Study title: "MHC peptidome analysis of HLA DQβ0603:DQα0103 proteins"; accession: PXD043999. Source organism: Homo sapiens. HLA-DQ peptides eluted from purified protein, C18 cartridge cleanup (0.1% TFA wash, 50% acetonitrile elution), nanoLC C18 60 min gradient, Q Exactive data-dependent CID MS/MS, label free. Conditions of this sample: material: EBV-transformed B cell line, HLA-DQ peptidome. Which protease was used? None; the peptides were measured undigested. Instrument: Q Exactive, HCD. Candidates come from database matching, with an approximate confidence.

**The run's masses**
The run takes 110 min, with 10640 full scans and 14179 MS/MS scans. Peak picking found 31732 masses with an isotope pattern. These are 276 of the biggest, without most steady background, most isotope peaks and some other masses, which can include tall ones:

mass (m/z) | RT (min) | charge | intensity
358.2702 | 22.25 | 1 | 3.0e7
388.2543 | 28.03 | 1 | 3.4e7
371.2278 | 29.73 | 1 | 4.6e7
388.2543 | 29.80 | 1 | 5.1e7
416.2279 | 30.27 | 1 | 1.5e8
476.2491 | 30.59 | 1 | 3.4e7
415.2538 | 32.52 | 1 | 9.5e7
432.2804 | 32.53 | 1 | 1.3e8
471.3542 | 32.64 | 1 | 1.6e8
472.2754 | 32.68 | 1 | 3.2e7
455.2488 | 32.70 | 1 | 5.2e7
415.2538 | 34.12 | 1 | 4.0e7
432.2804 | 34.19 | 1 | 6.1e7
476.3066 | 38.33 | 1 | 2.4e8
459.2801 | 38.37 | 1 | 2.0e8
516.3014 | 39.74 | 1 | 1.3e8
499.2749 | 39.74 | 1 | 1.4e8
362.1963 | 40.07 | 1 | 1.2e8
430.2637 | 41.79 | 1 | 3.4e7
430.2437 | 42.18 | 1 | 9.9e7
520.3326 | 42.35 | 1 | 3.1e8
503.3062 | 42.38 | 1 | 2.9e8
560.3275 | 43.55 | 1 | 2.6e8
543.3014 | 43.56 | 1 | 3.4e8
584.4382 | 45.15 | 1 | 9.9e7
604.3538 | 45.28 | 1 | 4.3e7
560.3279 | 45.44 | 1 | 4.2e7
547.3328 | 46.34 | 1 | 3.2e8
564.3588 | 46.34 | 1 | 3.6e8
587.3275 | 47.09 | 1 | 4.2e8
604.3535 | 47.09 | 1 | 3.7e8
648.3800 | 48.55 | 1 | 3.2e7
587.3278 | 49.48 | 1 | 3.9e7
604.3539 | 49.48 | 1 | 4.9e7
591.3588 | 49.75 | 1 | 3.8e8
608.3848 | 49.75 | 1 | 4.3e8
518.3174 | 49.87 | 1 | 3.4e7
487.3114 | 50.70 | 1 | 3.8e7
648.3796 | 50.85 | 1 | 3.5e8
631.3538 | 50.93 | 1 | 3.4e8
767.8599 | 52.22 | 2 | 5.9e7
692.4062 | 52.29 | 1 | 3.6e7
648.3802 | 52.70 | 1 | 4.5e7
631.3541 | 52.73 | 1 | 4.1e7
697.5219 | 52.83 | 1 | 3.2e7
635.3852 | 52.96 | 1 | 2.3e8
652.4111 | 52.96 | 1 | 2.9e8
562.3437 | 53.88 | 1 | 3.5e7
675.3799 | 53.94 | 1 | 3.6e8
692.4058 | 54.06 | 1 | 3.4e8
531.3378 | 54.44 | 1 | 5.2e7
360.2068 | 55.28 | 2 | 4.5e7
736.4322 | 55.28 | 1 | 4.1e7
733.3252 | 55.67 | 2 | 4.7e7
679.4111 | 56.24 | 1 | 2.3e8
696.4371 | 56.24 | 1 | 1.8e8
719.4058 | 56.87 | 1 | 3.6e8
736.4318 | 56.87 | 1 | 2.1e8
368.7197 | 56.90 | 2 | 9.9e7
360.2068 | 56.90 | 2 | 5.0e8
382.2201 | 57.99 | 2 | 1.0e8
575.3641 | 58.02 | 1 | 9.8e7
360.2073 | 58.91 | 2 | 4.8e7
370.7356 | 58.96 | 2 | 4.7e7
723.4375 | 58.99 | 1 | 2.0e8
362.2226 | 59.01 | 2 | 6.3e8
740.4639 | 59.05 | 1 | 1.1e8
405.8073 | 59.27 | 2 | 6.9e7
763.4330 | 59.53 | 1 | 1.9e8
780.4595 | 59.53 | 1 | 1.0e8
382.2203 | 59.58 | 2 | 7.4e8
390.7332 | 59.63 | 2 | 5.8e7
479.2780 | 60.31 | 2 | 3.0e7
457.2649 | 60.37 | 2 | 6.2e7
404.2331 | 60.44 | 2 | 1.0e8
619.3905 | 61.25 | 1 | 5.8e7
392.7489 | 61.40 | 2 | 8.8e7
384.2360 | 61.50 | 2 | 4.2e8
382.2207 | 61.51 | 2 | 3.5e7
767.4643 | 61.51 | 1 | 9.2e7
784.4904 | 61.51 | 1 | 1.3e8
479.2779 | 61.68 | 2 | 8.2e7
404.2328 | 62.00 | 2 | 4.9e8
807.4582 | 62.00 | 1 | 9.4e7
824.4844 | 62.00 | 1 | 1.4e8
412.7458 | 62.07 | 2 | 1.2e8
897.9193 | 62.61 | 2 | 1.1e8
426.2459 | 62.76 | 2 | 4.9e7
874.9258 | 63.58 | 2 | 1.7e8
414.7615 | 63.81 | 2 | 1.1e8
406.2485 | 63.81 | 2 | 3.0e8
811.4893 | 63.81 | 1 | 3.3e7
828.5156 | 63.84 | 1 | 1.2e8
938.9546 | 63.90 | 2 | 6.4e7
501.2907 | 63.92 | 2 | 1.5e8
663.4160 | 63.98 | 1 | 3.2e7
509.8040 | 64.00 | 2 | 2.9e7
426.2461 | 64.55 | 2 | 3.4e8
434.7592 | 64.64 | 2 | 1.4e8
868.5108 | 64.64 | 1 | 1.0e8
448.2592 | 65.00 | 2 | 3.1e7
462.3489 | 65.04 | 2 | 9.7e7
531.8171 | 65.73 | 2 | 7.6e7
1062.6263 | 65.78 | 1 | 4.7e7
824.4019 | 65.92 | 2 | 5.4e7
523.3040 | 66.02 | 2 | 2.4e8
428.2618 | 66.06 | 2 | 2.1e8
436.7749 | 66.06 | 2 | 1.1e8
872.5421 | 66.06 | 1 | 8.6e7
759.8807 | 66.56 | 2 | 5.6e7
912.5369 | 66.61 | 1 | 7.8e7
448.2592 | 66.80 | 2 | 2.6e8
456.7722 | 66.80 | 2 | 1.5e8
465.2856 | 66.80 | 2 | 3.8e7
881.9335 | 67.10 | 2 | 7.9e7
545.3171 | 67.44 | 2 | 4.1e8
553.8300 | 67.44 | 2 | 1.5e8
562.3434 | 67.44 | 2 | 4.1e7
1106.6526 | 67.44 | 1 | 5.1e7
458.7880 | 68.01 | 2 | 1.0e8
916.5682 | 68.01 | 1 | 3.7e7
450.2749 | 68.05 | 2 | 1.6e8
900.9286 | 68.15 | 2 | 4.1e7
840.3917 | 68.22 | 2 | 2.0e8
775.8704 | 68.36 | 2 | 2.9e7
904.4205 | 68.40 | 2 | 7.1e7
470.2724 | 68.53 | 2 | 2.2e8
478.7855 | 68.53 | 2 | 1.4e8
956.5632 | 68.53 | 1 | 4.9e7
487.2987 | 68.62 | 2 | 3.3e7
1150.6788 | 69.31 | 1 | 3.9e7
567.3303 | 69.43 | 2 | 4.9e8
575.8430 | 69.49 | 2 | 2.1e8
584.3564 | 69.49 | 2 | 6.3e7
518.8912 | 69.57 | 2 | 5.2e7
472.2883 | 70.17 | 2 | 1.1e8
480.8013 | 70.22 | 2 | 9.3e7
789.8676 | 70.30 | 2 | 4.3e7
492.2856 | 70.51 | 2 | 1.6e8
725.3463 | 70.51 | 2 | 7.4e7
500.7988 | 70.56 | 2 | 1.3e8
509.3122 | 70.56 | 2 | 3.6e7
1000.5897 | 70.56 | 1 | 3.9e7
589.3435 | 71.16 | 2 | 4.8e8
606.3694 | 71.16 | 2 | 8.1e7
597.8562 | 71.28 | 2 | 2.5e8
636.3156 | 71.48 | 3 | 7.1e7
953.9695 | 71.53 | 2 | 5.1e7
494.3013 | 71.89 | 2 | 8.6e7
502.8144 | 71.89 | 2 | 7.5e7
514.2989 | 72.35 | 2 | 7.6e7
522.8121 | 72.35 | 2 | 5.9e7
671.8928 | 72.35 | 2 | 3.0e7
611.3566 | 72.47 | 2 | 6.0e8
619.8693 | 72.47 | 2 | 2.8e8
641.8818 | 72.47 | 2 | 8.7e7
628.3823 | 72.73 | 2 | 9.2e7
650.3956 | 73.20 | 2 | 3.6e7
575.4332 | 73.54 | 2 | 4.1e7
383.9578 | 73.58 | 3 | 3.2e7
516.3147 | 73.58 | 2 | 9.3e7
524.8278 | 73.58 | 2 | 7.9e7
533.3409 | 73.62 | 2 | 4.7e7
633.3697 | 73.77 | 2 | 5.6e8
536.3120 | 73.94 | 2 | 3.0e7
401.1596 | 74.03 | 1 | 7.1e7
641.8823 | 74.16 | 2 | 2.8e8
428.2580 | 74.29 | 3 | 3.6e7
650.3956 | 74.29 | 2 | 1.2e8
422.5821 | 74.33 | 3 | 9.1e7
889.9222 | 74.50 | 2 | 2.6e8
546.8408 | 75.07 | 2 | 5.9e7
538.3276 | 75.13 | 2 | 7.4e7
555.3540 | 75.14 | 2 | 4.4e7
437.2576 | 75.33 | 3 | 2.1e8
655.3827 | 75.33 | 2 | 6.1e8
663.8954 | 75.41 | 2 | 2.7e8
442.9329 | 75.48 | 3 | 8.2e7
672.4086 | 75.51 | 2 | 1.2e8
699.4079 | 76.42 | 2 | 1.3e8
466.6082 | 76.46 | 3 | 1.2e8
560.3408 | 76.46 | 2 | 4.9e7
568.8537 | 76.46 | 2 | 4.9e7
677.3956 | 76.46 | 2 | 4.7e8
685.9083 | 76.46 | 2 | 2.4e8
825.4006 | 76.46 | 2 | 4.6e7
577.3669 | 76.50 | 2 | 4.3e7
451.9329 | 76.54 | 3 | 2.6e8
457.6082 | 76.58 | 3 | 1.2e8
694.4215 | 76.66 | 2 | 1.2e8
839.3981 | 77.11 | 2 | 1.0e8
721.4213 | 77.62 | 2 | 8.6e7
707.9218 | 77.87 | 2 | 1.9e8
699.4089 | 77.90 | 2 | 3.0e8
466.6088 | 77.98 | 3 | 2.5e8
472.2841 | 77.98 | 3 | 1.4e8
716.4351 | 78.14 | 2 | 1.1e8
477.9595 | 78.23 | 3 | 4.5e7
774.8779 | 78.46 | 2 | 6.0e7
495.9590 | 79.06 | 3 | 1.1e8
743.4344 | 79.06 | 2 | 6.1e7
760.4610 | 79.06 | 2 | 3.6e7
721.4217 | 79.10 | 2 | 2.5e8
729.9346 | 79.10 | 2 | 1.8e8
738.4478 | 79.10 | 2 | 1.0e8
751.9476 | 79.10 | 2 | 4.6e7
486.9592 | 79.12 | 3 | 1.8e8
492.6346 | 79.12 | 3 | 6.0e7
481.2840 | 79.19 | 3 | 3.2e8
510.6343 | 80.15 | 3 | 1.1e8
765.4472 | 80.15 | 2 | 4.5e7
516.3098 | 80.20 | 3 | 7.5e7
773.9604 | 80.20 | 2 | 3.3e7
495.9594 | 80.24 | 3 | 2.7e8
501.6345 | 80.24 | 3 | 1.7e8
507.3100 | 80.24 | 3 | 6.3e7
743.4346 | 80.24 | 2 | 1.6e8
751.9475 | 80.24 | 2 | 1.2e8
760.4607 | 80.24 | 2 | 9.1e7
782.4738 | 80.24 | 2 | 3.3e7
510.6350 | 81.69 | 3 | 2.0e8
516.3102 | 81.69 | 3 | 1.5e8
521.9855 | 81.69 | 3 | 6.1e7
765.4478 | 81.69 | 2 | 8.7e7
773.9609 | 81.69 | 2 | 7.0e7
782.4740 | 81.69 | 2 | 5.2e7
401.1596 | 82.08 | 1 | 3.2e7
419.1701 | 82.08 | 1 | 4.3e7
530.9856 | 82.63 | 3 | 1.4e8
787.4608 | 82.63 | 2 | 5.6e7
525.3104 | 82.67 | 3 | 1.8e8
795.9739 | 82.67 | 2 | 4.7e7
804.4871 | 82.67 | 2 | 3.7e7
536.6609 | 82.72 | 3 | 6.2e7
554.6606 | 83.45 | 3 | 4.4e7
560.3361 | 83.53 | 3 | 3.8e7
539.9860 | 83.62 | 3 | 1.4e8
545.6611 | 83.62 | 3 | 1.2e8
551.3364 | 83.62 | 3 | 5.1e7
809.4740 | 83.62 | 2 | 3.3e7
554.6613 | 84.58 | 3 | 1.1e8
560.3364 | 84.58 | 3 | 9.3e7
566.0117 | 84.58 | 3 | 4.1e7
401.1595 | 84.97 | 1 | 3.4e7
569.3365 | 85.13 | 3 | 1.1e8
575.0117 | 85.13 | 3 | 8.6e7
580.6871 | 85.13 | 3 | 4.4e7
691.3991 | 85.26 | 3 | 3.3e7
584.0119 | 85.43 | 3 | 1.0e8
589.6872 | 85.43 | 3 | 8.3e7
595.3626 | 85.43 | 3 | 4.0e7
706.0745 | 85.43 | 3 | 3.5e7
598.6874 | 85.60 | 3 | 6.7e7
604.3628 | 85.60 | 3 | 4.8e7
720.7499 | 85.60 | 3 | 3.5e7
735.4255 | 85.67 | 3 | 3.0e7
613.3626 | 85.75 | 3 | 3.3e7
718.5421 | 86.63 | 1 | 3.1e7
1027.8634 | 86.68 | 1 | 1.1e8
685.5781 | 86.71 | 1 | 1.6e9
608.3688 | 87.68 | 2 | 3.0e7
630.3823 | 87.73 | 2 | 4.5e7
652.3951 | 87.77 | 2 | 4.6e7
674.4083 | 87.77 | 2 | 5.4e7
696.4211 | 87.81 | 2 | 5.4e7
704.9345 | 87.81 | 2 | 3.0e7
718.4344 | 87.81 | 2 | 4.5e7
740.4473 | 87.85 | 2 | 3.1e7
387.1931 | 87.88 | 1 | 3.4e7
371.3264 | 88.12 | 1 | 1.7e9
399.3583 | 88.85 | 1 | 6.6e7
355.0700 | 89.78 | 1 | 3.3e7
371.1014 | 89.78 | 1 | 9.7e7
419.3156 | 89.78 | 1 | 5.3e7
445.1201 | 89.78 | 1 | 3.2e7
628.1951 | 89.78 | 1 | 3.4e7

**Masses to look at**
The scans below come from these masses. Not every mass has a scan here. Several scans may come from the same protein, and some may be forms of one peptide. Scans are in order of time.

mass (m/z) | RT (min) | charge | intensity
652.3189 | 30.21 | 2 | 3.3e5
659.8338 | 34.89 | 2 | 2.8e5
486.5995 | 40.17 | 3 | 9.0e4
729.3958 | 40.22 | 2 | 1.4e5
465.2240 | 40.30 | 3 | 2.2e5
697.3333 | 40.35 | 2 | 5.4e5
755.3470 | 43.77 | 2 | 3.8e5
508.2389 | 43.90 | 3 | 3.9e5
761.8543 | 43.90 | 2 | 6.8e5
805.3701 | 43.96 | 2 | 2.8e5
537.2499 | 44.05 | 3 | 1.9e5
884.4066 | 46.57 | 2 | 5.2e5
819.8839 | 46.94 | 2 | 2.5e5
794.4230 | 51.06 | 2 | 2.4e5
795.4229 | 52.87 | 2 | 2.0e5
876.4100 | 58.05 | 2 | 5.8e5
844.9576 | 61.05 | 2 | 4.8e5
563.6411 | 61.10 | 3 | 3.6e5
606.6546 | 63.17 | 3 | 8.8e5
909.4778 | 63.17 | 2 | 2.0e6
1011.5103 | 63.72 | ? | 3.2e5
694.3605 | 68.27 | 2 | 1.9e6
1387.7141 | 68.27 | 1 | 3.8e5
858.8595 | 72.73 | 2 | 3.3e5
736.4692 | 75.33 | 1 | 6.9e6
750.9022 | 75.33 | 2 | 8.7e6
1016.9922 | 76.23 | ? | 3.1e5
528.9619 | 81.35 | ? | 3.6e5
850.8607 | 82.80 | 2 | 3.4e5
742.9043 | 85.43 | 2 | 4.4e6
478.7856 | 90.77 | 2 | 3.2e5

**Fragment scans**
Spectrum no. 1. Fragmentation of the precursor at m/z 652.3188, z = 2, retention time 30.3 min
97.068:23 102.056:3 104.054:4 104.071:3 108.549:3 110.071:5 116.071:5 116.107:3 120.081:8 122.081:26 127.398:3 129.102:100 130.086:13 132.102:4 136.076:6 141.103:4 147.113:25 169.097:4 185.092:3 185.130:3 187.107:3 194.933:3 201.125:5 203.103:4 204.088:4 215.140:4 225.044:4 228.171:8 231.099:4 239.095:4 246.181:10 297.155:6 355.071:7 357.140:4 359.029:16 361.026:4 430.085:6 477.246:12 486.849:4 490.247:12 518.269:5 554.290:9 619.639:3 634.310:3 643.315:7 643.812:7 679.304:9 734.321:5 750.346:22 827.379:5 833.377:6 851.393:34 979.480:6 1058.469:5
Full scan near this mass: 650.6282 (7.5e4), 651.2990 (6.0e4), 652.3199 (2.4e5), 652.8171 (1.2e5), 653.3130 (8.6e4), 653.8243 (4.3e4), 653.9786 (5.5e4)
Candidate peptides: {"(-17.03)-QNVKTASDCGAVK": "99%"}
Source protein: Prosaposin (PSAP, P07602)
Peak labels: 129.102 = y1-H2O, 130.086 = y1-NH3, 147.113 = y1, 228.171 = y2-H2O, 246.181 = y2, 297.155 = a3, 477.246 = y5, 490.247 = y10^2, 554.290 = b5, 643.315 = precursor-H2O^2, 643.812 = precursor-NH3^2, 679.304 = y7, 750.346 = y8, 827.379 = b8, 833.377 = y9-H2O, 851.393 = y9, 979.480 = y10, 1058.469 = b11

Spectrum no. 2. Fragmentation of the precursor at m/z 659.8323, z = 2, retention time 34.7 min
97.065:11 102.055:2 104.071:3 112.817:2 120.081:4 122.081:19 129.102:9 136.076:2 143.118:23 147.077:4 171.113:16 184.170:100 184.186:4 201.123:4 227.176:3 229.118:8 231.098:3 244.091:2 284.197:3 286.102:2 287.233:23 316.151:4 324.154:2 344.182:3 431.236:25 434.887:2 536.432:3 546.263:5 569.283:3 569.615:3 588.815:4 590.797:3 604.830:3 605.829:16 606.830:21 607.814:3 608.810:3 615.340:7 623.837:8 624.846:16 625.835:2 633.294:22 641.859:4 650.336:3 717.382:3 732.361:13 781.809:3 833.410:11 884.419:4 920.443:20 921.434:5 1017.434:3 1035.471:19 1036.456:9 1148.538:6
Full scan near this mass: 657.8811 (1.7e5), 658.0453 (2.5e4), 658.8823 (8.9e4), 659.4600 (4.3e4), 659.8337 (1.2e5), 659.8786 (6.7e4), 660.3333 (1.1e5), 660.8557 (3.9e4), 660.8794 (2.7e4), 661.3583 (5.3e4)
Candidate peptides: {"GIIDSTVSDQRQ": "99%"}
Source protein: Plasma membrane calcium-transporting ATPase 1 (ATP2B1, P20020)
Peak labels: 143.118 = a2, 147.077 = y1, 171.113 = b2, 284.197 = b3, 316.151 = IDS internal, 431.236 = y3, 546.263 = y4, 633.294 = y5, 732.361 = y6, 833.410 = y7, 920.443 = y8, 1035.471 = y9

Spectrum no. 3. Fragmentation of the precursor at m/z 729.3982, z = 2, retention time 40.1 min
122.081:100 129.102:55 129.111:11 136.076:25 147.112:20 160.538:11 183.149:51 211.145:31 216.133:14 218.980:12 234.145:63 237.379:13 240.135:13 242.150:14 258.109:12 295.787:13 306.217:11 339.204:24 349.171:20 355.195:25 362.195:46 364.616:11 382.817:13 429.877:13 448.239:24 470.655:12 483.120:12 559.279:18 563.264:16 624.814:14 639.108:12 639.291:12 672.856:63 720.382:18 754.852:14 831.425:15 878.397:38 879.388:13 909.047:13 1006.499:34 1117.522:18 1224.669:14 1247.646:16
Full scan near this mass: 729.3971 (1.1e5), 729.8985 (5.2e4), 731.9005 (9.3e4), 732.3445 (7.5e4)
Candidate peptides: {"LPIQKSIDDVDSK": "99%"}
Source protein: Phospholipase D1 (PLD1, Q13393)
Peak labels: 129.102 = y1-H2O, 147.112 = y1, 183.149 = a2, 211.145 = b2, 216.133 = y2-H2O, 234.145 = y2, 242.150 = IQ internal, 306.217 = b3-H2O, 339.204 = PIQ internal, 349.171 = y3, 448.239 = y4, 559.279 = y10-NH3^2, 563.264 = y5, 672.856 = y12^2, 720.382 = precursor-H2O^2, 878.397 = y8, 1006.499 = y9, 1117.522 = y10-NH3, 1224.669 = b11, 1247.646 = y11

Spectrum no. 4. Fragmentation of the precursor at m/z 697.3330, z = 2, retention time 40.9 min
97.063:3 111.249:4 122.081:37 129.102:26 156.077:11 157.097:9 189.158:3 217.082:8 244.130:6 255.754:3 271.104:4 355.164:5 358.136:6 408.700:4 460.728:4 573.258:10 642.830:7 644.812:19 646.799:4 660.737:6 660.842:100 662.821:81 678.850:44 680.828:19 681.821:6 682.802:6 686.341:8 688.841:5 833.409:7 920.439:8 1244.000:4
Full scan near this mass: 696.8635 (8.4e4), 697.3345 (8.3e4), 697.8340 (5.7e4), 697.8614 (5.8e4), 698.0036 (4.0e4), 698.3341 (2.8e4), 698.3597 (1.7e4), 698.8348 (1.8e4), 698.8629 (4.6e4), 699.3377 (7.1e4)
Candidate peptides: {"GVSETSFLSKSDH": "99%"}
Source protein: HLA class II histocompatibility antigen, DQ alpha 1 chain (HLA-DQA1, P01909) (or a close relative)
Peak labels: 129.102 = a2, 156.077 = y1, 157.097 = b2, 244.130 = b3, 271.104 = y2, 355.164 = b4-H2O, 358.136 = y3, 408.700 = y7-NH3^2, 460.728 = y8^2, 573.258 = y5, 686.341 = y6, 833.409 = y7, 920.439 = y8

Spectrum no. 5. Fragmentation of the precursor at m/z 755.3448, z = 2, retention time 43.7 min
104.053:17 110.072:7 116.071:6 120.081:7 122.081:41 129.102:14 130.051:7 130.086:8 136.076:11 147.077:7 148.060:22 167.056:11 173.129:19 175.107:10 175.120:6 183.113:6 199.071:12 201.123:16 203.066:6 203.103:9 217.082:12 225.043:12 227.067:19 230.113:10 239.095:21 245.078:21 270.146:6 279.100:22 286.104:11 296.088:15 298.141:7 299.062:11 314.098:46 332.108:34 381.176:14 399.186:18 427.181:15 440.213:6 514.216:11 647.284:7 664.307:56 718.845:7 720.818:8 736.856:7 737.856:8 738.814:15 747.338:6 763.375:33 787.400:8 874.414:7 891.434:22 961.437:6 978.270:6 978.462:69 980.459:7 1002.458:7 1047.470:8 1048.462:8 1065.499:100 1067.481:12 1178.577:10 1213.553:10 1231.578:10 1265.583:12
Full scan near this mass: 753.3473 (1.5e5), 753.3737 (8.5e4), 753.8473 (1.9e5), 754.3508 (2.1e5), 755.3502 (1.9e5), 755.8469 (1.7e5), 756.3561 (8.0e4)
Candidate peptides: {"EDSLSSQVRTQME": "99%"}
Source protein: Integral membrane protein 2C (ITM2C, Q9NQX7)
Peak labels: 104.053 = M immonium, 130.051 = y1-H2O, 148.060 = y1, 173.129 = SL-CO internal, 183.113 = SL-H2O internal, 201.123 = SL internal, 203.066 = DS internal, 217.082 = a2, 227.067 = b2-H2O, 230.113 = TQ internal, 245.078 = b2, 279.100 = y2, 314.098 = b3-H2O, 332.108 = b3, 427.181 = b4-H2O, 514.216 = b5-H2O, 647.284 = y5-NH3, 664.307 = y5, 763.375 = y6, 874.414 = y7-NH3, 891.434 = y7, 961.437 = y8-NH3, 978.462 = y8, 1048.462 = y9-NH3, 1065.499 = y9, 1178.577 = y10, 1231.578 = b11

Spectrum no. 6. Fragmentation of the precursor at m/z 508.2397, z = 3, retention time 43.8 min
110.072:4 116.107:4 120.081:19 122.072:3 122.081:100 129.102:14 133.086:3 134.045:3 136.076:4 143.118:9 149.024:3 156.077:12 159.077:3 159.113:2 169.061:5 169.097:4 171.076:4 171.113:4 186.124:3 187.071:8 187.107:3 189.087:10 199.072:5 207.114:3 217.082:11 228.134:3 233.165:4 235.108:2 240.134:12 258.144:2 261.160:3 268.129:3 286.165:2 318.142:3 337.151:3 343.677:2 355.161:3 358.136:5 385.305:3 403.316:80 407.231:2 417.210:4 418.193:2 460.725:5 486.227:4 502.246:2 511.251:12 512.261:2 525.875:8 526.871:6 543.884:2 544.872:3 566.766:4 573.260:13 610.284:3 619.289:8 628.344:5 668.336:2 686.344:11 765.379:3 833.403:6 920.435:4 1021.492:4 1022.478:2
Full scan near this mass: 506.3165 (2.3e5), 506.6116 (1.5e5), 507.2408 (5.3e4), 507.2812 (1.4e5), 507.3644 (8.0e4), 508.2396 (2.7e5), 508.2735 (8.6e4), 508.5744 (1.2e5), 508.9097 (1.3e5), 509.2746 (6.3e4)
Against scan 4, this peptide measures about 129.05 Da heavier. Shared peaks include scan 4's y1, y3, y5, y6, y7, y8 and y8^2.
Candidate peptides: {"EGVSETSFLSKSDH": "99%"}
Source protein: HLA class II histocompatibility antigen, DQ alpha 1 chain (HLA-DQA1, P01909) (or a close relative)
Peak labels: 110.072 = H immonium, 120.081 = F immonium, 156.077 = y1, 159.077 = a2, 169.061 = b2-H2O, 187.071 = b2, 235.108 = y4-NH3^2, 258.144 = a3, 268.129 = b3-H2O, 343.677 = y6^2, 355.161 = b4-H2O, 358.136 = y3, 417.210 = y7^2, 418.193 = SKSD internal, 460.725 = y8^2, 486.227 = y4, 502.246 = y9-H2O^2, 511.251 = y9^2, 566.766 = y10-H2O^2, 573.260 = y5, 610.284 = y11-H2O^2, 619.289 = y11^2, 668.336 = y6-H2O, 686.344 = y6, 833.403 = y7, 920.435 = y8, 1021.492 = y9

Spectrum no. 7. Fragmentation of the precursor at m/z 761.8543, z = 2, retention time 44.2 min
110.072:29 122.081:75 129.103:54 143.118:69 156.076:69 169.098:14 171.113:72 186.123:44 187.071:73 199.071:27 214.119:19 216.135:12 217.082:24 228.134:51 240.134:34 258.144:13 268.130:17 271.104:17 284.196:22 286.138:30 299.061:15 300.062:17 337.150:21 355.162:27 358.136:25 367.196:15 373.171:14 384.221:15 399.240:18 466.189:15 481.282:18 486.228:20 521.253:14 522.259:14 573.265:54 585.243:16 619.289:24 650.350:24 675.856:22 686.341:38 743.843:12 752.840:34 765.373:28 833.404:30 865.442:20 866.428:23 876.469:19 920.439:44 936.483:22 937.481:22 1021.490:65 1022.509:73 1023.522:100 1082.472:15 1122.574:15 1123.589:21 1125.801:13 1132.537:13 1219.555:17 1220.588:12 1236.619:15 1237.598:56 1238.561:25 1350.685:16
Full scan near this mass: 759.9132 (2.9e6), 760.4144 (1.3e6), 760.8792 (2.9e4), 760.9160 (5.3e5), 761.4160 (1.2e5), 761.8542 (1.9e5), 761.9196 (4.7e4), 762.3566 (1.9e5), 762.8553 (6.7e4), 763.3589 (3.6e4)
The same neutral mass as scan 6, at another charge and at about the same time. Recurring here: that scan's y3, y4, y5, y6, y7, y8, y9 and y11^2.
Candidate peptides: {"EGVSETSFLSKSDH": "99%"}
Source protein: HLA class II histocompatibility antigen, DQ alpha 1 chain (HLA-DQA1, P01909) (or a close relative)
Peak labels: 110.072 = H immonium, 156.076 = y1, 187.071 = b2, 258.144 = a3, 268.130 = b3-H2O, 271.104 = y2, 286.138 = b3, 355.162 = b4-H2O, 358.136 = y3, 373.171 = b4, 486.228 = y4, 573.265 = y5, 585.243 = b6-H2O, 619.289 = y11^2, 686.341 = y6, 752.840 = precursor-H2O^2, 833.404 = y7, 920.439 = y8, 1021.490 = y9, 1132.537 = y10-H2O, 1219.555 = y11-H2O

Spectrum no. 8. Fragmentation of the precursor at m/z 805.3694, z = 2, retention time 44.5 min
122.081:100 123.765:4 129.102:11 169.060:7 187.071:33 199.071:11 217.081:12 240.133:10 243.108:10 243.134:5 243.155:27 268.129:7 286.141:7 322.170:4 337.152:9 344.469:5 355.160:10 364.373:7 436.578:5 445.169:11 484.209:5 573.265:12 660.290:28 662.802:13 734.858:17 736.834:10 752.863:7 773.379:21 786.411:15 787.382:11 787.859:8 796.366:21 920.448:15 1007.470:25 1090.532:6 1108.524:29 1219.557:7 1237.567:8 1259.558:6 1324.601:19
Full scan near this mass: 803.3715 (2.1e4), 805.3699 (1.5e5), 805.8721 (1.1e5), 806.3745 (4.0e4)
Compared with scan 6, this peptide measures about 87.03 Da heavier. Shared peaks include scan 6's b2. Moved by the same mass: that scan's y1 to 243.108 (y2 here), y3 to 445.169 (y4 here), y4 to 573.265 (y5 here), y5 to 660.290 (y6 here), y6 to 773.379 (y7 here).
Candidate peptides: {"EGVSETSFLSKSDHS": "99%"}
Source protein: HLA class II histocompatibility antigen, DQ alpha 1 chain (HLA-DQA1, P01909) (or a close relative)
Peak labels: 169.060 = b2-H2O, 187.071 = b2, 199.071 = SE-H2O internal, 217.081 = SE internal, 243.108 = y2, 268.129 = b3-H2O, 286.141 = b3, 355.160 = b4-H2O, 445.169 = y4, 484.209 = b5-H2O, 573.265 = y5, 660.290 = y6, 662.802 = y12^2, 773.379 = y7, 796.366 = precursor-H2O^2, 920.448 = y8, 1007.470 = y9, 1090.532 = y10-H2O, 1108.524 = y10, 1219.557 = y11-H2O, 1237.567 = y11, 1324.601 = y12

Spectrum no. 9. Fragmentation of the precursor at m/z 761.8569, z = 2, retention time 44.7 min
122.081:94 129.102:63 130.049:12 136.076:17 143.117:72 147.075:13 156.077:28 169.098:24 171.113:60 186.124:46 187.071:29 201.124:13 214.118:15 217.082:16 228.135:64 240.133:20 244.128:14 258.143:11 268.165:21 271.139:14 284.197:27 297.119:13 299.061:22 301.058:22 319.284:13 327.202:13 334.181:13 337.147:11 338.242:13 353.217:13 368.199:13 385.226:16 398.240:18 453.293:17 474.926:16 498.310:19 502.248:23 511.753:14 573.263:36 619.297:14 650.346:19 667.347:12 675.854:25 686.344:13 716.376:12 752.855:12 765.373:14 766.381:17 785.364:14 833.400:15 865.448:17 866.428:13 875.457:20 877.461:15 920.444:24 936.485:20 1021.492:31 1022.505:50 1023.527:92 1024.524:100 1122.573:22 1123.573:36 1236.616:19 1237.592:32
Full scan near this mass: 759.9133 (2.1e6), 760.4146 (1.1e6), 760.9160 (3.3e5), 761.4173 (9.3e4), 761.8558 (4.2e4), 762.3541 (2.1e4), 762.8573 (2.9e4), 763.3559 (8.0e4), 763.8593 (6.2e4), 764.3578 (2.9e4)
Same neutral mass as scan 6, at another charge. The peaks in common include that scan's b2, y1, y5, y6, y8 and y9.
Candidate peptides: {"EGVSETSFLSKSDH": "99%"}
Source protein: HLA class II histocompatibility antigen, DQ alpha 1 chain (HLA-DQA1, P01909) (or a close relative)
Peak labels: 156.077 = y1, 187.071 = b2, 258.143 = a3, 502.248 = y9-H2O^2, 573.263 = y5, 686.344 = y6, 752.855 = precursor-H2O^2, 920.444 = y8, 1021.492 = y9

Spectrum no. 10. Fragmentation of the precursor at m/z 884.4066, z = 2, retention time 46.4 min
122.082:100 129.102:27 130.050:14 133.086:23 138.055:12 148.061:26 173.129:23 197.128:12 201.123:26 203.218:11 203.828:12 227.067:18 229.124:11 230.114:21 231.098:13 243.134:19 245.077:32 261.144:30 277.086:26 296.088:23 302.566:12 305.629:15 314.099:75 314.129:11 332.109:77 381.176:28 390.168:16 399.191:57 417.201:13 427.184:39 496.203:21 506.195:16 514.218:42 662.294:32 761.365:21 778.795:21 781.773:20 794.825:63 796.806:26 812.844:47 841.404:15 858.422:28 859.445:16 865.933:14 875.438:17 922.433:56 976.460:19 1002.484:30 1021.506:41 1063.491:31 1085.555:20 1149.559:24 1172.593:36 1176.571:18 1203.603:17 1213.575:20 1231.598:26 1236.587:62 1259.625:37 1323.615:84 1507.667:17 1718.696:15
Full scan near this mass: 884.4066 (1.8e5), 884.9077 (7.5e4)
Compared with scan 5, this peptide measures about 258.12 Da heavier. Shared peaks include scan 5's b2, b3, b11 and y1. Moved by the same mass: that scan's y5 to 922.433 (y7 here), y6 to 1021.506 (y8 here), y7 to 1149.559 (y9 here), y8 to 1236.587 (y10 here), y9 to 1323.615 (y11 here).
Candidate peptides: {"EDSLSSQVRTQM(+15.99)ELE": "99%"}
Source protein: Integral membrane protein 2C (ITM2C, Q9NQX7)
Peak labels: 130.050 = y1-H2O, 148.061 = y1, 173.129 = SL-CO internal, 201.123 = SL internal, 227.067 = b2-H2O, 230.114 = TQ internal, 243.134 = y2-H2O, 245.077 = b2, 261.144 = y2, 277.086 = M(+15.99)E internal, 314.099 = b3-H2O, 332.109 = b3, 390.168 = M(+15.99)EL internal, 427.184 = b4-H2O, 506.195 = TQM(+15.99)E internal, 514.218 = b5-H2O, 922.433 = y7, 1002.484 = b9, 1021.506 = y8, 1085.555 = y9-CH4SO, 1149.559 = y9, 1172.593 = y10-CH4SO, 1203.603 = a11, 1213.575 = b11-H2O, 1231.598 = b11, 1236.587 = y10, 1259.625 = y11-CH4SO, 1323.615 = y11, 1507.667 = b13

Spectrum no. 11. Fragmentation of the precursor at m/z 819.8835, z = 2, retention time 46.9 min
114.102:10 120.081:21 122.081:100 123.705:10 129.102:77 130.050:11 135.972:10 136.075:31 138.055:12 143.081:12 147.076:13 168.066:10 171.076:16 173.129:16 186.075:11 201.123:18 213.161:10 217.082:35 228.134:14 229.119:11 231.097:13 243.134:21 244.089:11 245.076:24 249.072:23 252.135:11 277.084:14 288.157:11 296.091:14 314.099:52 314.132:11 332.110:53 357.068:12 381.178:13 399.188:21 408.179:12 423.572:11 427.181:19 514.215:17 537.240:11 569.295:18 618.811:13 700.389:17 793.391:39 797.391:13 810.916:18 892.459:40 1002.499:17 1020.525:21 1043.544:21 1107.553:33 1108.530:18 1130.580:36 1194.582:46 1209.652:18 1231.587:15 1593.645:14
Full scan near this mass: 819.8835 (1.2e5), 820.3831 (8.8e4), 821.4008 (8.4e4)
Compared with scan 10, the neutral mass is about 129.05 Da lighter. The peaks in common include that scan's b2, b3, b9 and b11. Shifted by that mass: that scan's y7 to 793.391 (y6 here), y8 to 892.459 (y7 here), y9 to 1020.525 (y8 here), y10 to 1107.553 (y9 here), y11 to 1194.582 (y10 here).
Candidate peptides: {"EDSLSSQVRTQM(+15.99)EL": "99%"}
Source protein: Integral membrane protein 2C (ITM2C, Q9NQX7)
Peak labels: 217.082 = a2, 243.134 = y2-H2O, 245.076 = b2, 288.157 = SLS internal, 314.099 = b3-H2O, 332.110 = b3, 408.179 = y3, 427.181 = b4-H2O, 514.215 = b5-H2O, 793.391 = y6, 892.459 = y7, 1002.499 = b9, 1020.525 = y8, 1107.553 = y9, 1130.580 = y10-CH4SO, 1194.582 = y10, 1231.587 = b11

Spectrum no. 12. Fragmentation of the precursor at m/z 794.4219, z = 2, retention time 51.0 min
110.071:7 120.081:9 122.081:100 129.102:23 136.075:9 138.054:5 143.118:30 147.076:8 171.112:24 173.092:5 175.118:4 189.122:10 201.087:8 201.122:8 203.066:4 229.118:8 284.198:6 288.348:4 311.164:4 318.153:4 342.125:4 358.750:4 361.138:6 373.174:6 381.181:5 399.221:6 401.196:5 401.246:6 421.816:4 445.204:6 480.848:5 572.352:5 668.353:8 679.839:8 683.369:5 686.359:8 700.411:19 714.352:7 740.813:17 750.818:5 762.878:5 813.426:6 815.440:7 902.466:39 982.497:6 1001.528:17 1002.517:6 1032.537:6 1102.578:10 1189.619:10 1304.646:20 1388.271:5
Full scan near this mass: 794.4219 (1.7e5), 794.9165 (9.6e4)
Compared with scan 2, the neutral mass is about 269.18 Da heavier. Recurring here: that scan's b2 and b3. Moved by the same mass: scan 2's y3 to 700.411 (y6 here), y4 to 815.440 (y7 here), y5 to 902.466 (y8 here), y6 to 1001.528 (y9 here), y7 to 1102.578 (y10 here).
Candidate peptides: {"GIIDSTVSDQRQVVA": "99%"}
Source protein: Plasma membrane calcium-transporting ATPase 1 (ATP2B1, P20020)
Peak labels: 143.118 = a2, 171.112 = b2, 189.122 = y2, 284.198 = b3, 399.221 = b4, 572.352 = y5, 668.353 = b7-H2O, 686.359 = b7, 700.411 = y6, 815.440 = y7, 902.466 = y8, 1001.528 = y9, 1102.578 = y10, 1189.619 = y11, 1304.646 = y12

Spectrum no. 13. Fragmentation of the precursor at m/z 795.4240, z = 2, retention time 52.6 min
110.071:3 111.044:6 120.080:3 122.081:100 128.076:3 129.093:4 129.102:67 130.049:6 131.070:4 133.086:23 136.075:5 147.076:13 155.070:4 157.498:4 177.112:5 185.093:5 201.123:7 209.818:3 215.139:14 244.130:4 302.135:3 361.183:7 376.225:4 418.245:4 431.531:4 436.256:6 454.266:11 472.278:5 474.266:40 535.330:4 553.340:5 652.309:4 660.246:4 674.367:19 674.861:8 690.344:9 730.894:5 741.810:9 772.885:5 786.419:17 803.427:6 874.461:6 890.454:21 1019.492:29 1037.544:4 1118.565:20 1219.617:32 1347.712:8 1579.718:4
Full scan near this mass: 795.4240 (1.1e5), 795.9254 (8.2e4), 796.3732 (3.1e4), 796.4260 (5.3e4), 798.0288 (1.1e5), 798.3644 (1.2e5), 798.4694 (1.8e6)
Candidate peptides: {"EIKTVESITDIRAD": "99%"}
Source protein: Lysosome-associated membrane glycoprotein 1 (LAMP1, P11279)
Peak labels: 201.123 = TV internal, 215.139 = a2, 361.183 = y3, 454.266 = b4-H2O, 472.278 = b4, 474.266 = y4, 553.340 = b5-H2O, 674.367 = y12^2, 690.344 = y6, 730.894 = y13^2, 786.419 = precursor-H2O^2, 803.427 = y7, 890.454 = y8, 1019.492 = y9, 1118.565 = y10, 1219.617 = y11, 1347.712 = y12

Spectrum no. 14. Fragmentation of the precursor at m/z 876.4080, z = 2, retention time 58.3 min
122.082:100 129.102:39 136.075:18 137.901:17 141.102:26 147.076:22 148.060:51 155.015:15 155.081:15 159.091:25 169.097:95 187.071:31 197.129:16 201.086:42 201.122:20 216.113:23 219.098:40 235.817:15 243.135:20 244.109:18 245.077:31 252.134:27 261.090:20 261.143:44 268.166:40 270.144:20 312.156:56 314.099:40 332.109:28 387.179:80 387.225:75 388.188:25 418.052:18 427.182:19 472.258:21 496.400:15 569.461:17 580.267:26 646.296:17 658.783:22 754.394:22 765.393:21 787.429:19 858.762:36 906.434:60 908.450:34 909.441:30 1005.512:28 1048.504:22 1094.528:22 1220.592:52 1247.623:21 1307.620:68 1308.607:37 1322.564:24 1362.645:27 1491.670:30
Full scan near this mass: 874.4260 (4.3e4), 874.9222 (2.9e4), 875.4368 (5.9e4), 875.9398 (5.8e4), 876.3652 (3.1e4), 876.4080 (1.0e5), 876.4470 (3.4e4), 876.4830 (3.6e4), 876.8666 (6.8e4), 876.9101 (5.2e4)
Relative to scan 10, the neutral mass is about 16.00 Da lighter. The peaks in common include that scan's b2, b3, y1 and y2. Shifted by that mass: that scan's b13 to 1491.670, y7 to 906.434, y8 to 1005.512, y10 to 1220.592, y11 to 1307.620.
Candidate peptides: {"EDSLSSQVRTQMELE": "99%"}
Source protein: Integral membrane protein 2C (ITM2C, Q9NQX7)
Peak labels: 148.060 = y1, 243.135 = y2-H2O, 245.077 = b2, 261.143 = y2, 314.099 = b3-H2O, 332.109 = b3, 427.182 = b4-H2O, 906.434 = y7, 1005.512 = y8, 1220.592 = y10, 1307.620 = y11, 1362.645 = b12, 1491.670 = b13

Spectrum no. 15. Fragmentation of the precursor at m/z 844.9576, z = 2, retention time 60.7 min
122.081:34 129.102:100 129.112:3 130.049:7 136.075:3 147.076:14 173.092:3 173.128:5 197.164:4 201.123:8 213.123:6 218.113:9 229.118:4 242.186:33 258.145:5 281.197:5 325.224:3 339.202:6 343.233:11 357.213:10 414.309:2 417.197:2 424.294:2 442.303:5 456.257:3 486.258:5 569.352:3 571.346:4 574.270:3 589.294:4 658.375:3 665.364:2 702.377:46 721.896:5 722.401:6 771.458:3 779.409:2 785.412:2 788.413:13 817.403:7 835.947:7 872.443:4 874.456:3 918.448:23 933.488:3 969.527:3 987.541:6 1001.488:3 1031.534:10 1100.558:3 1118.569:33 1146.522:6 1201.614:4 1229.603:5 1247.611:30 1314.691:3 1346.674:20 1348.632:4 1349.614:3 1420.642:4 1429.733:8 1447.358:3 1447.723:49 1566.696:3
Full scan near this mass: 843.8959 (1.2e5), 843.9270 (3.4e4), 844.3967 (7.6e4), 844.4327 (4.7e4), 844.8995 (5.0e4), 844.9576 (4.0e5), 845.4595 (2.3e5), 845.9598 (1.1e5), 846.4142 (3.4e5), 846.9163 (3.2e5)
Candidate peptides: {"IKTVESITDIRADID": "99%"}
Source protein: Lysosome-associated membrane glycoprotein 1 (LAMP1, P11279)
Peak labels: 129.112 = R immonium, 173.128 = TV-CO internal, 201.123 = TV internal, 229.118 = y2-H2O, 242.186 = b2, 325.224 = b3-H2O, 343.233 = b3, 414.309 = a4, 417.197 = TVES internal, 424.294 = b4-H2O, 442.303 = b4, 456.257 = DIRA internal, 571.346 = b5, 589.294 = y5, 658.375 = b6, 702.377 = y6, 721.896 = b13^2, 722.401 = b13^2 iso1, 771.458 = b7, 779.409 = y14-H2O^2, 788.413 = y14^2, 817.403 = y7, 835.947 = precursor-H2O^2, 918.448 = y8, 969.527 = b9-H2O, 987.541 = b9, 1031.534 = y9, 1100.558 = y10-H2O, 1118.569 = y10, 1229.603 = y11-H2O, 1247.611 = y11, 1346.674 = y12, 1447.723 = y13

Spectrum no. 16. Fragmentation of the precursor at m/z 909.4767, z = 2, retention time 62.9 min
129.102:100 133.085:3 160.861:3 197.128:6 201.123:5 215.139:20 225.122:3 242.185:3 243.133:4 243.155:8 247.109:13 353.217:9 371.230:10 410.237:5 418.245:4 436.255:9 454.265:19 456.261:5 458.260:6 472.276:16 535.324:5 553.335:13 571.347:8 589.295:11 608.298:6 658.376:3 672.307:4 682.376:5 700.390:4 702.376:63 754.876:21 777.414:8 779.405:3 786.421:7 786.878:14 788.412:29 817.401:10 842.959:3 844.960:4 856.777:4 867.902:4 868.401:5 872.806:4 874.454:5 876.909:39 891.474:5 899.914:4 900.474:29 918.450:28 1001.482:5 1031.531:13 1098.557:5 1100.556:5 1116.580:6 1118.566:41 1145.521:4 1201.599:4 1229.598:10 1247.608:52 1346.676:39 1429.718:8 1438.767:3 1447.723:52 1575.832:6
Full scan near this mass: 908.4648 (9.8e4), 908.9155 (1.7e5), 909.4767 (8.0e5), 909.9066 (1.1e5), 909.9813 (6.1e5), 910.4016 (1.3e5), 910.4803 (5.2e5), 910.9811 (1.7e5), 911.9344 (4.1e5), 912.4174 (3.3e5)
Compared with scan 15, the neutral mass is about 129.04 Da heavier. The peaks in common include that scan's y7, y8, y9, y10, y11, y12, y13 and y14^2. Shifted by that mass: that scan's b2 to 371.230 (b3 here), b3 to 472.276 (b4 here), b4 to 571.347 (b5 here), b5 to 700.390 (b6 here), b9 to 1116.580 (b10 here).
Candidate peptides: {"EIKTVESITDIRADID": "98%"}
Source protein: Lysosome-associated membrane glycoprotein 1 (LAMP1, P11279)
Peak labels: 201.123 = TV internal, 215.139 = a2, 225.122 = b2-H2O, 242.185 = IK internal, 243.133 = b2, 353.217 = b3-H2O, 371.230 = b3, 454.265 = b4-H2O, 458.260 = KTVE internal, 472.276 = b4, 553.335 = b5-H2O, 571.347 = b5, 589.295 = y5, 682.376 = b6-H2O, 700.390 = b6, 702.376 = y6, 777.414 = b14-H2O^2, 779.405 = y14-H2O^2, 786.421 = b14^2, 788.412 = y14^2, 817.401 = y7, 842.959 = b15^2, 844.960 = y15^2, 900.474 = precursor-H2O^2, 918.450 = y8, 1031.531 = y9, 1098.557 = b10-H2O, 1100.556 = y10-H2O, 1116.580 = b10, 1118.566 = y10, 1229.598 = y11-H2O, 1247.608 = y11, 1346.676 = y12, 1429.718 = y13-H2O, 1438.767 = b13-H2O, 1447.723 = y13, 1575.832 = y14

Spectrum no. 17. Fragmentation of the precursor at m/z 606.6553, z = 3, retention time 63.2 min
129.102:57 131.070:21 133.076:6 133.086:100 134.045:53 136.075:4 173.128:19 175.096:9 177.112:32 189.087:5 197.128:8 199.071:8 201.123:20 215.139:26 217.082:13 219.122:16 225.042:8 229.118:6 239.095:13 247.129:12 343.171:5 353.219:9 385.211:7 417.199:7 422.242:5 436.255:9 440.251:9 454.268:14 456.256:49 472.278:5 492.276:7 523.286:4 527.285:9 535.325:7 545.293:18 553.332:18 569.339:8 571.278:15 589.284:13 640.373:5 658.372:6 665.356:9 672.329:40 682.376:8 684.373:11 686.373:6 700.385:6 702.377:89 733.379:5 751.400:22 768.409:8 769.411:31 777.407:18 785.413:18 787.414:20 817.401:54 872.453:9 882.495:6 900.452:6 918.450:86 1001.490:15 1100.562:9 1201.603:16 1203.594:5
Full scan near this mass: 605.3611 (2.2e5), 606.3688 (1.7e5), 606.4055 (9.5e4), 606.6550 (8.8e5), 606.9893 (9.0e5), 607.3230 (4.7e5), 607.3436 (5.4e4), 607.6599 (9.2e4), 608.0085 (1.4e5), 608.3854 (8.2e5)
The same neutral mass as scan 16, at another charge and at about the same time. Shared peaks include scan 16's b4, b6, y5, y6, y7 and y8.
Candidate peptides: {"EIKTVESITDIRADID": "99%"}
Source protein: Lysosome-associated membrane glycoprotein 1 (LAMP1, P11279)
Peak labels: 134.045 = y1, 173.128 = TV-CO internal, 177.112 = b3-H2O^2, 189.087 = ES-CO internal, 199.071 = ES-H2O internal, 201.123 = TV internal, 215.139 = a2, 217.082 = ES internal, 229.118 = y2-H2O, 247.129 = y2, 343.171 = RAD internal, 353.219 = b3-H2O, 385.211 = b7-H2O^2, 417.199 = TVES internal, 454.268 = b4-H2O, 456.256 = DIRA internal, 472.278 = b4, 492.276 = b9-H2O^2, 553.332 = b5-H2O, 571.278 = y5-H2O, 589.284 = y5, 682.376 = b6-H2O, 684.373 = y6-H2O, 700.385 = b6, 702.377 = y6, 769.411 = b7-H2O, 777.407 = b14-H2O^2, 787.414 = b7, 817.401 = y7, 882.495 = b8-H2O, 900.452 = y8-H2O, 918.450 = y8, 1100.562 = y10-H2O

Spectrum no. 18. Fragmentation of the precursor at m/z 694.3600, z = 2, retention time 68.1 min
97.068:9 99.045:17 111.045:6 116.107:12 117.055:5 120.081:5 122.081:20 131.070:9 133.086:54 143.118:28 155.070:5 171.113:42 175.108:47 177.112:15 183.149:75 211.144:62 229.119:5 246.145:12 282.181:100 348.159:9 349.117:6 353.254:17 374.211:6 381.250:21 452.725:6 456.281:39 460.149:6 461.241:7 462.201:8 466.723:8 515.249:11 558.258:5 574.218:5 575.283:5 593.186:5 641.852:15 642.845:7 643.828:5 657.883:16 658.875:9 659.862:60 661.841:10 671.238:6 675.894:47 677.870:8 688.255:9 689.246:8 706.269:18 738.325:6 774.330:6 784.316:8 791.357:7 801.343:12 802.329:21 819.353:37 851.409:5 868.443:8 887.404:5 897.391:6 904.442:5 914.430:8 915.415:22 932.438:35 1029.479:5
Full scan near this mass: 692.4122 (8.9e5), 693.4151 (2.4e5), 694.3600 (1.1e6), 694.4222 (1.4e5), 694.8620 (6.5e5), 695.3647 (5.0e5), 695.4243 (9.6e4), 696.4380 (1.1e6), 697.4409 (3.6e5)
Candidate peptides: {"LDENSM(+15.99)LIPIAVG": "99%"}
Source protein: Lysosome-associated membrane glycoprotein 1 (LAMP1, P11279)
Peak labels: 175.108 = y2, 229.119 = b2, 246.145 = y3, 282.181 = PIA internal, 348.159 = SM(+15.99)L internal, 349.117 = NSM(+15.99) internal, 374.211 = M(+15.99)LI internal, 381.250 = PIAV internal, 456.281 = y5, 461.241 = SM(+15.99)LI internal, 462.201 = NSM(+15.99)L internal, 688.255 = b6-H2O, 689.246 = b6-NH3, 706.269 = b6, 791.357 = a7, 801.343 = b7-H2O, 802.329 = b7-NH3, 819.353 = b7, 868.443 = b8-CH4SO, 904.442 = a8, 914.430 = b8-H2O, 915.415 = b8-NH3, 932.438 = b8

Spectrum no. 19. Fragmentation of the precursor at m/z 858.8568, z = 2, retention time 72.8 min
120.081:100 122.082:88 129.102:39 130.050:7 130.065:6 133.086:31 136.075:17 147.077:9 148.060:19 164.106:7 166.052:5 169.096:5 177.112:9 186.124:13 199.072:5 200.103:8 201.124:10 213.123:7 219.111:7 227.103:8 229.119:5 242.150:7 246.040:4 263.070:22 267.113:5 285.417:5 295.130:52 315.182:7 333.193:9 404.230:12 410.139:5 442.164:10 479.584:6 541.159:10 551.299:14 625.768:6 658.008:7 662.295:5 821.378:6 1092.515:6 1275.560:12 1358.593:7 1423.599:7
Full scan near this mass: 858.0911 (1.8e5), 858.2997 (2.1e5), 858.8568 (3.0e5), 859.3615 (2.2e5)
Candidate peptides: {"GKFAFTTEDYDM(+15.99)FE": "99%"}
Source protein: Transmembrane emp24 domain-containing protein 10 (TMED10, P49755)
Peak labels: 120.081 = F immonium, 130.050 = y1-H2O, 136.075 = Y immonium, 148.060 = y1, 169.096 = b2-NH3, 186.124 = b2, 219.111 = FA internal, 263.070 = DM(+15.99) internal, 295.130 = y2, 315.182 = b3-H2O, 333.193 = b3, 404.230 = b4, 410.139 = DM(+15.99)F internal, 442.164 = y3, 541.159 = DYDM(+15.99) internal, 551.299 = b5, 1275.560 = b11, 1358.593 = b12-CH4SO

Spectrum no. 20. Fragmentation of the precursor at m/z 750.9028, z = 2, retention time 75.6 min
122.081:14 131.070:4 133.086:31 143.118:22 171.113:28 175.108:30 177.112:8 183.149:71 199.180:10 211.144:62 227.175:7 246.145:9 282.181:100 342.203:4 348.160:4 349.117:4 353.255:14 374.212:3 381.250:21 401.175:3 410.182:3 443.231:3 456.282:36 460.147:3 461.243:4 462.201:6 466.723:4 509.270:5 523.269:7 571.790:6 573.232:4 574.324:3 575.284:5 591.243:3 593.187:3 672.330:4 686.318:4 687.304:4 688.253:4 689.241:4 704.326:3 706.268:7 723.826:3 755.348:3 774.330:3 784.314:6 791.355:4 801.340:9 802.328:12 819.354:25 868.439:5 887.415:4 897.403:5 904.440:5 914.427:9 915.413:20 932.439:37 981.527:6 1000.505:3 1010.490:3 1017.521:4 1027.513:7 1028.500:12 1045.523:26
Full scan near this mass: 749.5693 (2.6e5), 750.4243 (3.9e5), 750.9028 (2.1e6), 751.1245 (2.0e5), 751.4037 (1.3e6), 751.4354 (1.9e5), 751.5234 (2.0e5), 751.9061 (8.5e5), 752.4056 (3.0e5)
Relative to scan 18, the neutral mass is about 113.09 Da heavier. Shared peaks include that scan's y2, y3 and y5. Moved by the same mass: scan 18's b2 to 342.203 (b3 here), b6 to 819.354 (b7 here), b7 to 932.439 (b8 here), b8 to 1045.523 (b9 here).
Candidate peptides: {"LLDENSM(+15.99)LIPIAVG": "99%"}
Source protein: Lysosome-associated membrane glycoprotein 1 (LAMP1, P11279)
Peak labels: 175.108 = y2, 199.180 = a2, 227.175 = b2, 246.145 = y3, 282.181 = PIA internal, 342.203 = b3, 348.160 = SM(+15.99)L internal, 349.117 = NSM(+15.99) internal, 374.212 = M(+15.99)LI internal, 381.250 = PIAV internal, 456.282 = y5, 461.243 = SM(+15.99)LI internal, 462.201 = NSM(+15.99)L internal, 791.355 = a7, 801.340 = b7-H2O, 802.328 = b7-NH3, 819.354 = b7, 868.439 = b8-CH4SO, 904.440 = a8, 914.427 = b8-H2O, 915.413 = b8-NH3, 932.439 = b8, 981.527 = b9-CH4SO, 1027.513 = b9-H2O, 1028.500 = b9-NH3, 1045.523 = b9

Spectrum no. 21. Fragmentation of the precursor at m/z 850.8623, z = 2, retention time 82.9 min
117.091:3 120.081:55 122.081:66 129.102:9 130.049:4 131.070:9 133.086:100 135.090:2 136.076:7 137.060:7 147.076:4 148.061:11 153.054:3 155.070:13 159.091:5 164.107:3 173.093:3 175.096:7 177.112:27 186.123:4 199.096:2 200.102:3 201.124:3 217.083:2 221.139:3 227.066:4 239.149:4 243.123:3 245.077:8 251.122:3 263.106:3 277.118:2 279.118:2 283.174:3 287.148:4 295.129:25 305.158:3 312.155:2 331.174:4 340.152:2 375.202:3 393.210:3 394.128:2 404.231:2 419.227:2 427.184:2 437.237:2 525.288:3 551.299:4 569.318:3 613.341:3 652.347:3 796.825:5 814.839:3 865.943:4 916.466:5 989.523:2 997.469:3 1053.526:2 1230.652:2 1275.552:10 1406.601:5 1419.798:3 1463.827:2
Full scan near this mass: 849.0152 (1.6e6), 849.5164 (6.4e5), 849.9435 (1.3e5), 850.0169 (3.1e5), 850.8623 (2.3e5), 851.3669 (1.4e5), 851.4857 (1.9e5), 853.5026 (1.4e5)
Compared with scan 19, this peptide measures about 15.99 Da lighter. The peaks in common include that scan's b2, b4, b5, b11, y1 and y2.
Candidate peptides: {"GKFAFTTEDYDMFE": "99%"}
Source protein: Transmembrane emp24 domain-containing protein 10 (TMED10, P49755)
Peak labels: 120.081 = F immonium, 130.049 = y1-H2O, 136.076 = Y immonium, 148.061 = y1, 186.123 = b2, 277.118 = y2-H2O, 295.129 = y2, 394.128 = DYD internal, 404.231 = b4, 551.299 = b5, 652.347 = b6, 997.469 = b9, 1275.552 = b11, 1406.601 = b12

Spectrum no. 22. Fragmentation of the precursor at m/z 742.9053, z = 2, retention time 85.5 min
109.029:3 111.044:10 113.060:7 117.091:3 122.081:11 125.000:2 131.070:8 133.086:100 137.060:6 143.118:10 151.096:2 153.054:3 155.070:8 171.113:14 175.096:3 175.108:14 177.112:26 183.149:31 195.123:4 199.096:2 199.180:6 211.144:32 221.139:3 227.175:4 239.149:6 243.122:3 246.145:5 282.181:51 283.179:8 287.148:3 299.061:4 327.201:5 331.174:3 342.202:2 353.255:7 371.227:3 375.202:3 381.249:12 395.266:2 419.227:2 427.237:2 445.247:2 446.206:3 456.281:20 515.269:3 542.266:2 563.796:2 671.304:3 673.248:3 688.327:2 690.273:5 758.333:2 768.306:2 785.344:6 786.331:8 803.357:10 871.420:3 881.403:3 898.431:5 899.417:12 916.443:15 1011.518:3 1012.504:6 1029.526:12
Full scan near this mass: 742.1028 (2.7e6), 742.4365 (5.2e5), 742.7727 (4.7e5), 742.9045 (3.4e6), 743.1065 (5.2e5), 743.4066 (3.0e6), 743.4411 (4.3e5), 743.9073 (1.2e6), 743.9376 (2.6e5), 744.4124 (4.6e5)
Relative to scan 20, this peptide measures about 15.99 Da lighter. Shared peaks include that scan's b2, b3, y2, y3 and y5. Shifted by that mass: scan 20's b7 to 803.357, b8 to 916.443, b9 to 1029.526.
Candidate peptides: {"LLDENSMLIPIAVG": "99%"}
Source protein: Lysosome-associated membrane glycoprotein 1 (LAMP1, P11279)
Peak labels: 175.108 = y2, 199.180 = a2, 227.175 = b2, 246.145 = y3, 282.181 = PIA internal, 342.202 = b3, 381.249 = PIAV internal, 395.266 = IPIA internal, 445.247 = SMLI internal, 446.206 = NSML internal, 456.281 = y5, 785.344 = b7-H2O, 786.331 = b7-NH3, 803.357 = b7, 898.431 = b8-H2O, 899.417 = b8-NH3, 916.443 = b8, 1011.518 = b9-H2O, 1012.504 = b9-NH3, 1029.526 = b9

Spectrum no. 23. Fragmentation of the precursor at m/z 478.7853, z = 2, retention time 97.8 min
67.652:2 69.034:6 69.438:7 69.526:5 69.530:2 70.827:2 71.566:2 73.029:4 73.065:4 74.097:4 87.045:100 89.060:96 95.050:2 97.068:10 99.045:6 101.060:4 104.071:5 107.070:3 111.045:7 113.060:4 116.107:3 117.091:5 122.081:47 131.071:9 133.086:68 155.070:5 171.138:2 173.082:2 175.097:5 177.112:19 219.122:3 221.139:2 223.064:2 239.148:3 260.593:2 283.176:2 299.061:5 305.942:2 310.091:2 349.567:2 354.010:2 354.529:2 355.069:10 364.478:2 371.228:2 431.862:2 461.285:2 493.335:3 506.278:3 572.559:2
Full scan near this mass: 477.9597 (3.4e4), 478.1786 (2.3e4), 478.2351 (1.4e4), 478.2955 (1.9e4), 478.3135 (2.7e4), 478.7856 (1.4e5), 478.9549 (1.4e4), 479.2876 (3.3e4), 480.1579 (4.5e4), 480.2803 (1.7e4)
Candidate peptides: unknown

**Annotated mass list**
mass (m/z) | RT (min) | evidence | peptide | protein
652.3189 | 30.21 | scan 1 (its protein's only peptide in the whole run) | (-17.03)-QNVKTASDCGAVK | PSAP (rests on one peptide)
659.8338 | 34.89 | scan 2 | GIIDSTVSDQRQ | ATP2B1
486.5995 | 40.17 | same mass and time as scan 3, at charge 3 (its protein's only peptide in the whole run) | LPIQKSIDDVDSK | PLD1 (rests on one peptide)
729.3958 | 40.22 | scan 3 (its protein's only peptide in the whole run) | LPIQKSIDDVDSK | PLD1 (rests on one peptide)
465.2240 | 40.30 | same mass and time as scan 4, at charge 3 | GVSETSFLSKSDH | HLA-DQA1 (or a close relative)
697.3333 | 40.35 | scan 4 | GVSETSFLSKSDH | HLA-DQA1 (or a close relative)
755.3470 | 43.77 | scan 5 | EDSLSSQVRTQME | ITM2C
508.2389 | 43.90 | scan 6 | EGVSETSFLSKSDH | HLA-DQA1 (or a close relative)
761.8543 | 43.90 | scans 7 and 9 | EGVSETSFLSKSDH | HLA-DQA1 (or a close relative)
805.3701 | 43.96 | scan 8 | EGVSETSFLSKSDHS | HLA-DQA1 (or a close relative)
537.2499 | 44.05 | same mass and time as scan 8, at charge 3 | EGVSETSFLSKSDHS | HLA-DQA1 (or a close relative)
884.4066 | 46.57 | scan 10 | EDSLSSQVRTQM(+15.99)ELE | ITM2C
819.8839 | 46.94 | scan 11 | EDSLSSQVRTQM(+15.99)EL | ITM2C
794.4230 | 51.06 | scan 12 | GIIDSTVSDQRQVVA | ATP2B1
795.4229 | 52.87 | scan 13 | EIKTVESITDIRAD | LAMP1
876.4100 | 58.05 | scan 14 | EDSLSSQVRTQMELE | ITM2C
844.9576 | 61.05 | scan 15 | IKTVESITDIRADID | LAMP1
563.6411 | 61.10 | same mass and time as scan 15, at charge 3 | IKTVESITDIRADID | LAMP1
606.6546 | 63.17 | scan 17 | EIKTVESITDIRADID | LAMP1
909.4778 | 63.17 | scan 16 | EIKTVESITDIRADID | LAMP1
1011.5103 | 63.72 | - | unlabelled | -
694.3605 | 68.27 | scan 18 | LDENSM(+15.99)LIPIAVG | LAMP1
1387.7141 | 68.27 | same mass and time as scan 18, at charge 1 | LDENSM(+15.99)LIPIAVG | LAMP1
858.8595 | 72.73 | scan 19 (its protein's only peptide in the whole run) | GKFAFTTEDYDM(+15.99)FE | TMED10 (rests on one peptide)
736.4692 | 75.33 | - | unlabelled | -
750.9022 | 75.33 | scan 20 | LLDENSM(+15.99)LIPIAVG | LAMP1
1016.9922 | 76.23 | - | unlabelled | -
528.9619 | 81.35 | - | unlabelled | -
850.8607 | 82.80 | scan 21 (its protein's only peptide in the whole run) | GKFAFTTEDYDMFE | TMED10 (rests on one peptide)
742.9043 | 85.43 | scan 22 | LLDENSMLIPIAVG | LAMP1
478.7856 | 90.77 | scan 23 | unlabelled | -

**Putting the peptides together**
- Scans 2 and 12: 2 peptides of Plasma membrane calcium-transporting ATPase 1 (ATP2B1, P20020). These scans cover residues 779-793 of its 1220 residues.
- Scans 4, 6, 7, 8 and 9: 3 peptides of HLA class II histocompatibility antigen, DQ alpha 1 chain (HLA-DQA1, P01909). These scans cover residues 155-169 of its 254 residues. Each could also come from a close relative.
- Scans 5, 10, 11 and 14: 3 peptides of Integral membrane protein 2C (ITM2C, Q9NQX7). These scans cover residues 101-115 of its 267 residues.
- Scans 13, 15, 16, 17, 18, 20 and 22: 5 peptides of Lysosome-associated membrane glycoprotein 1 (LAMP1, P11279). These scans cover residues 135-150 and 376-389 of its 417 residues.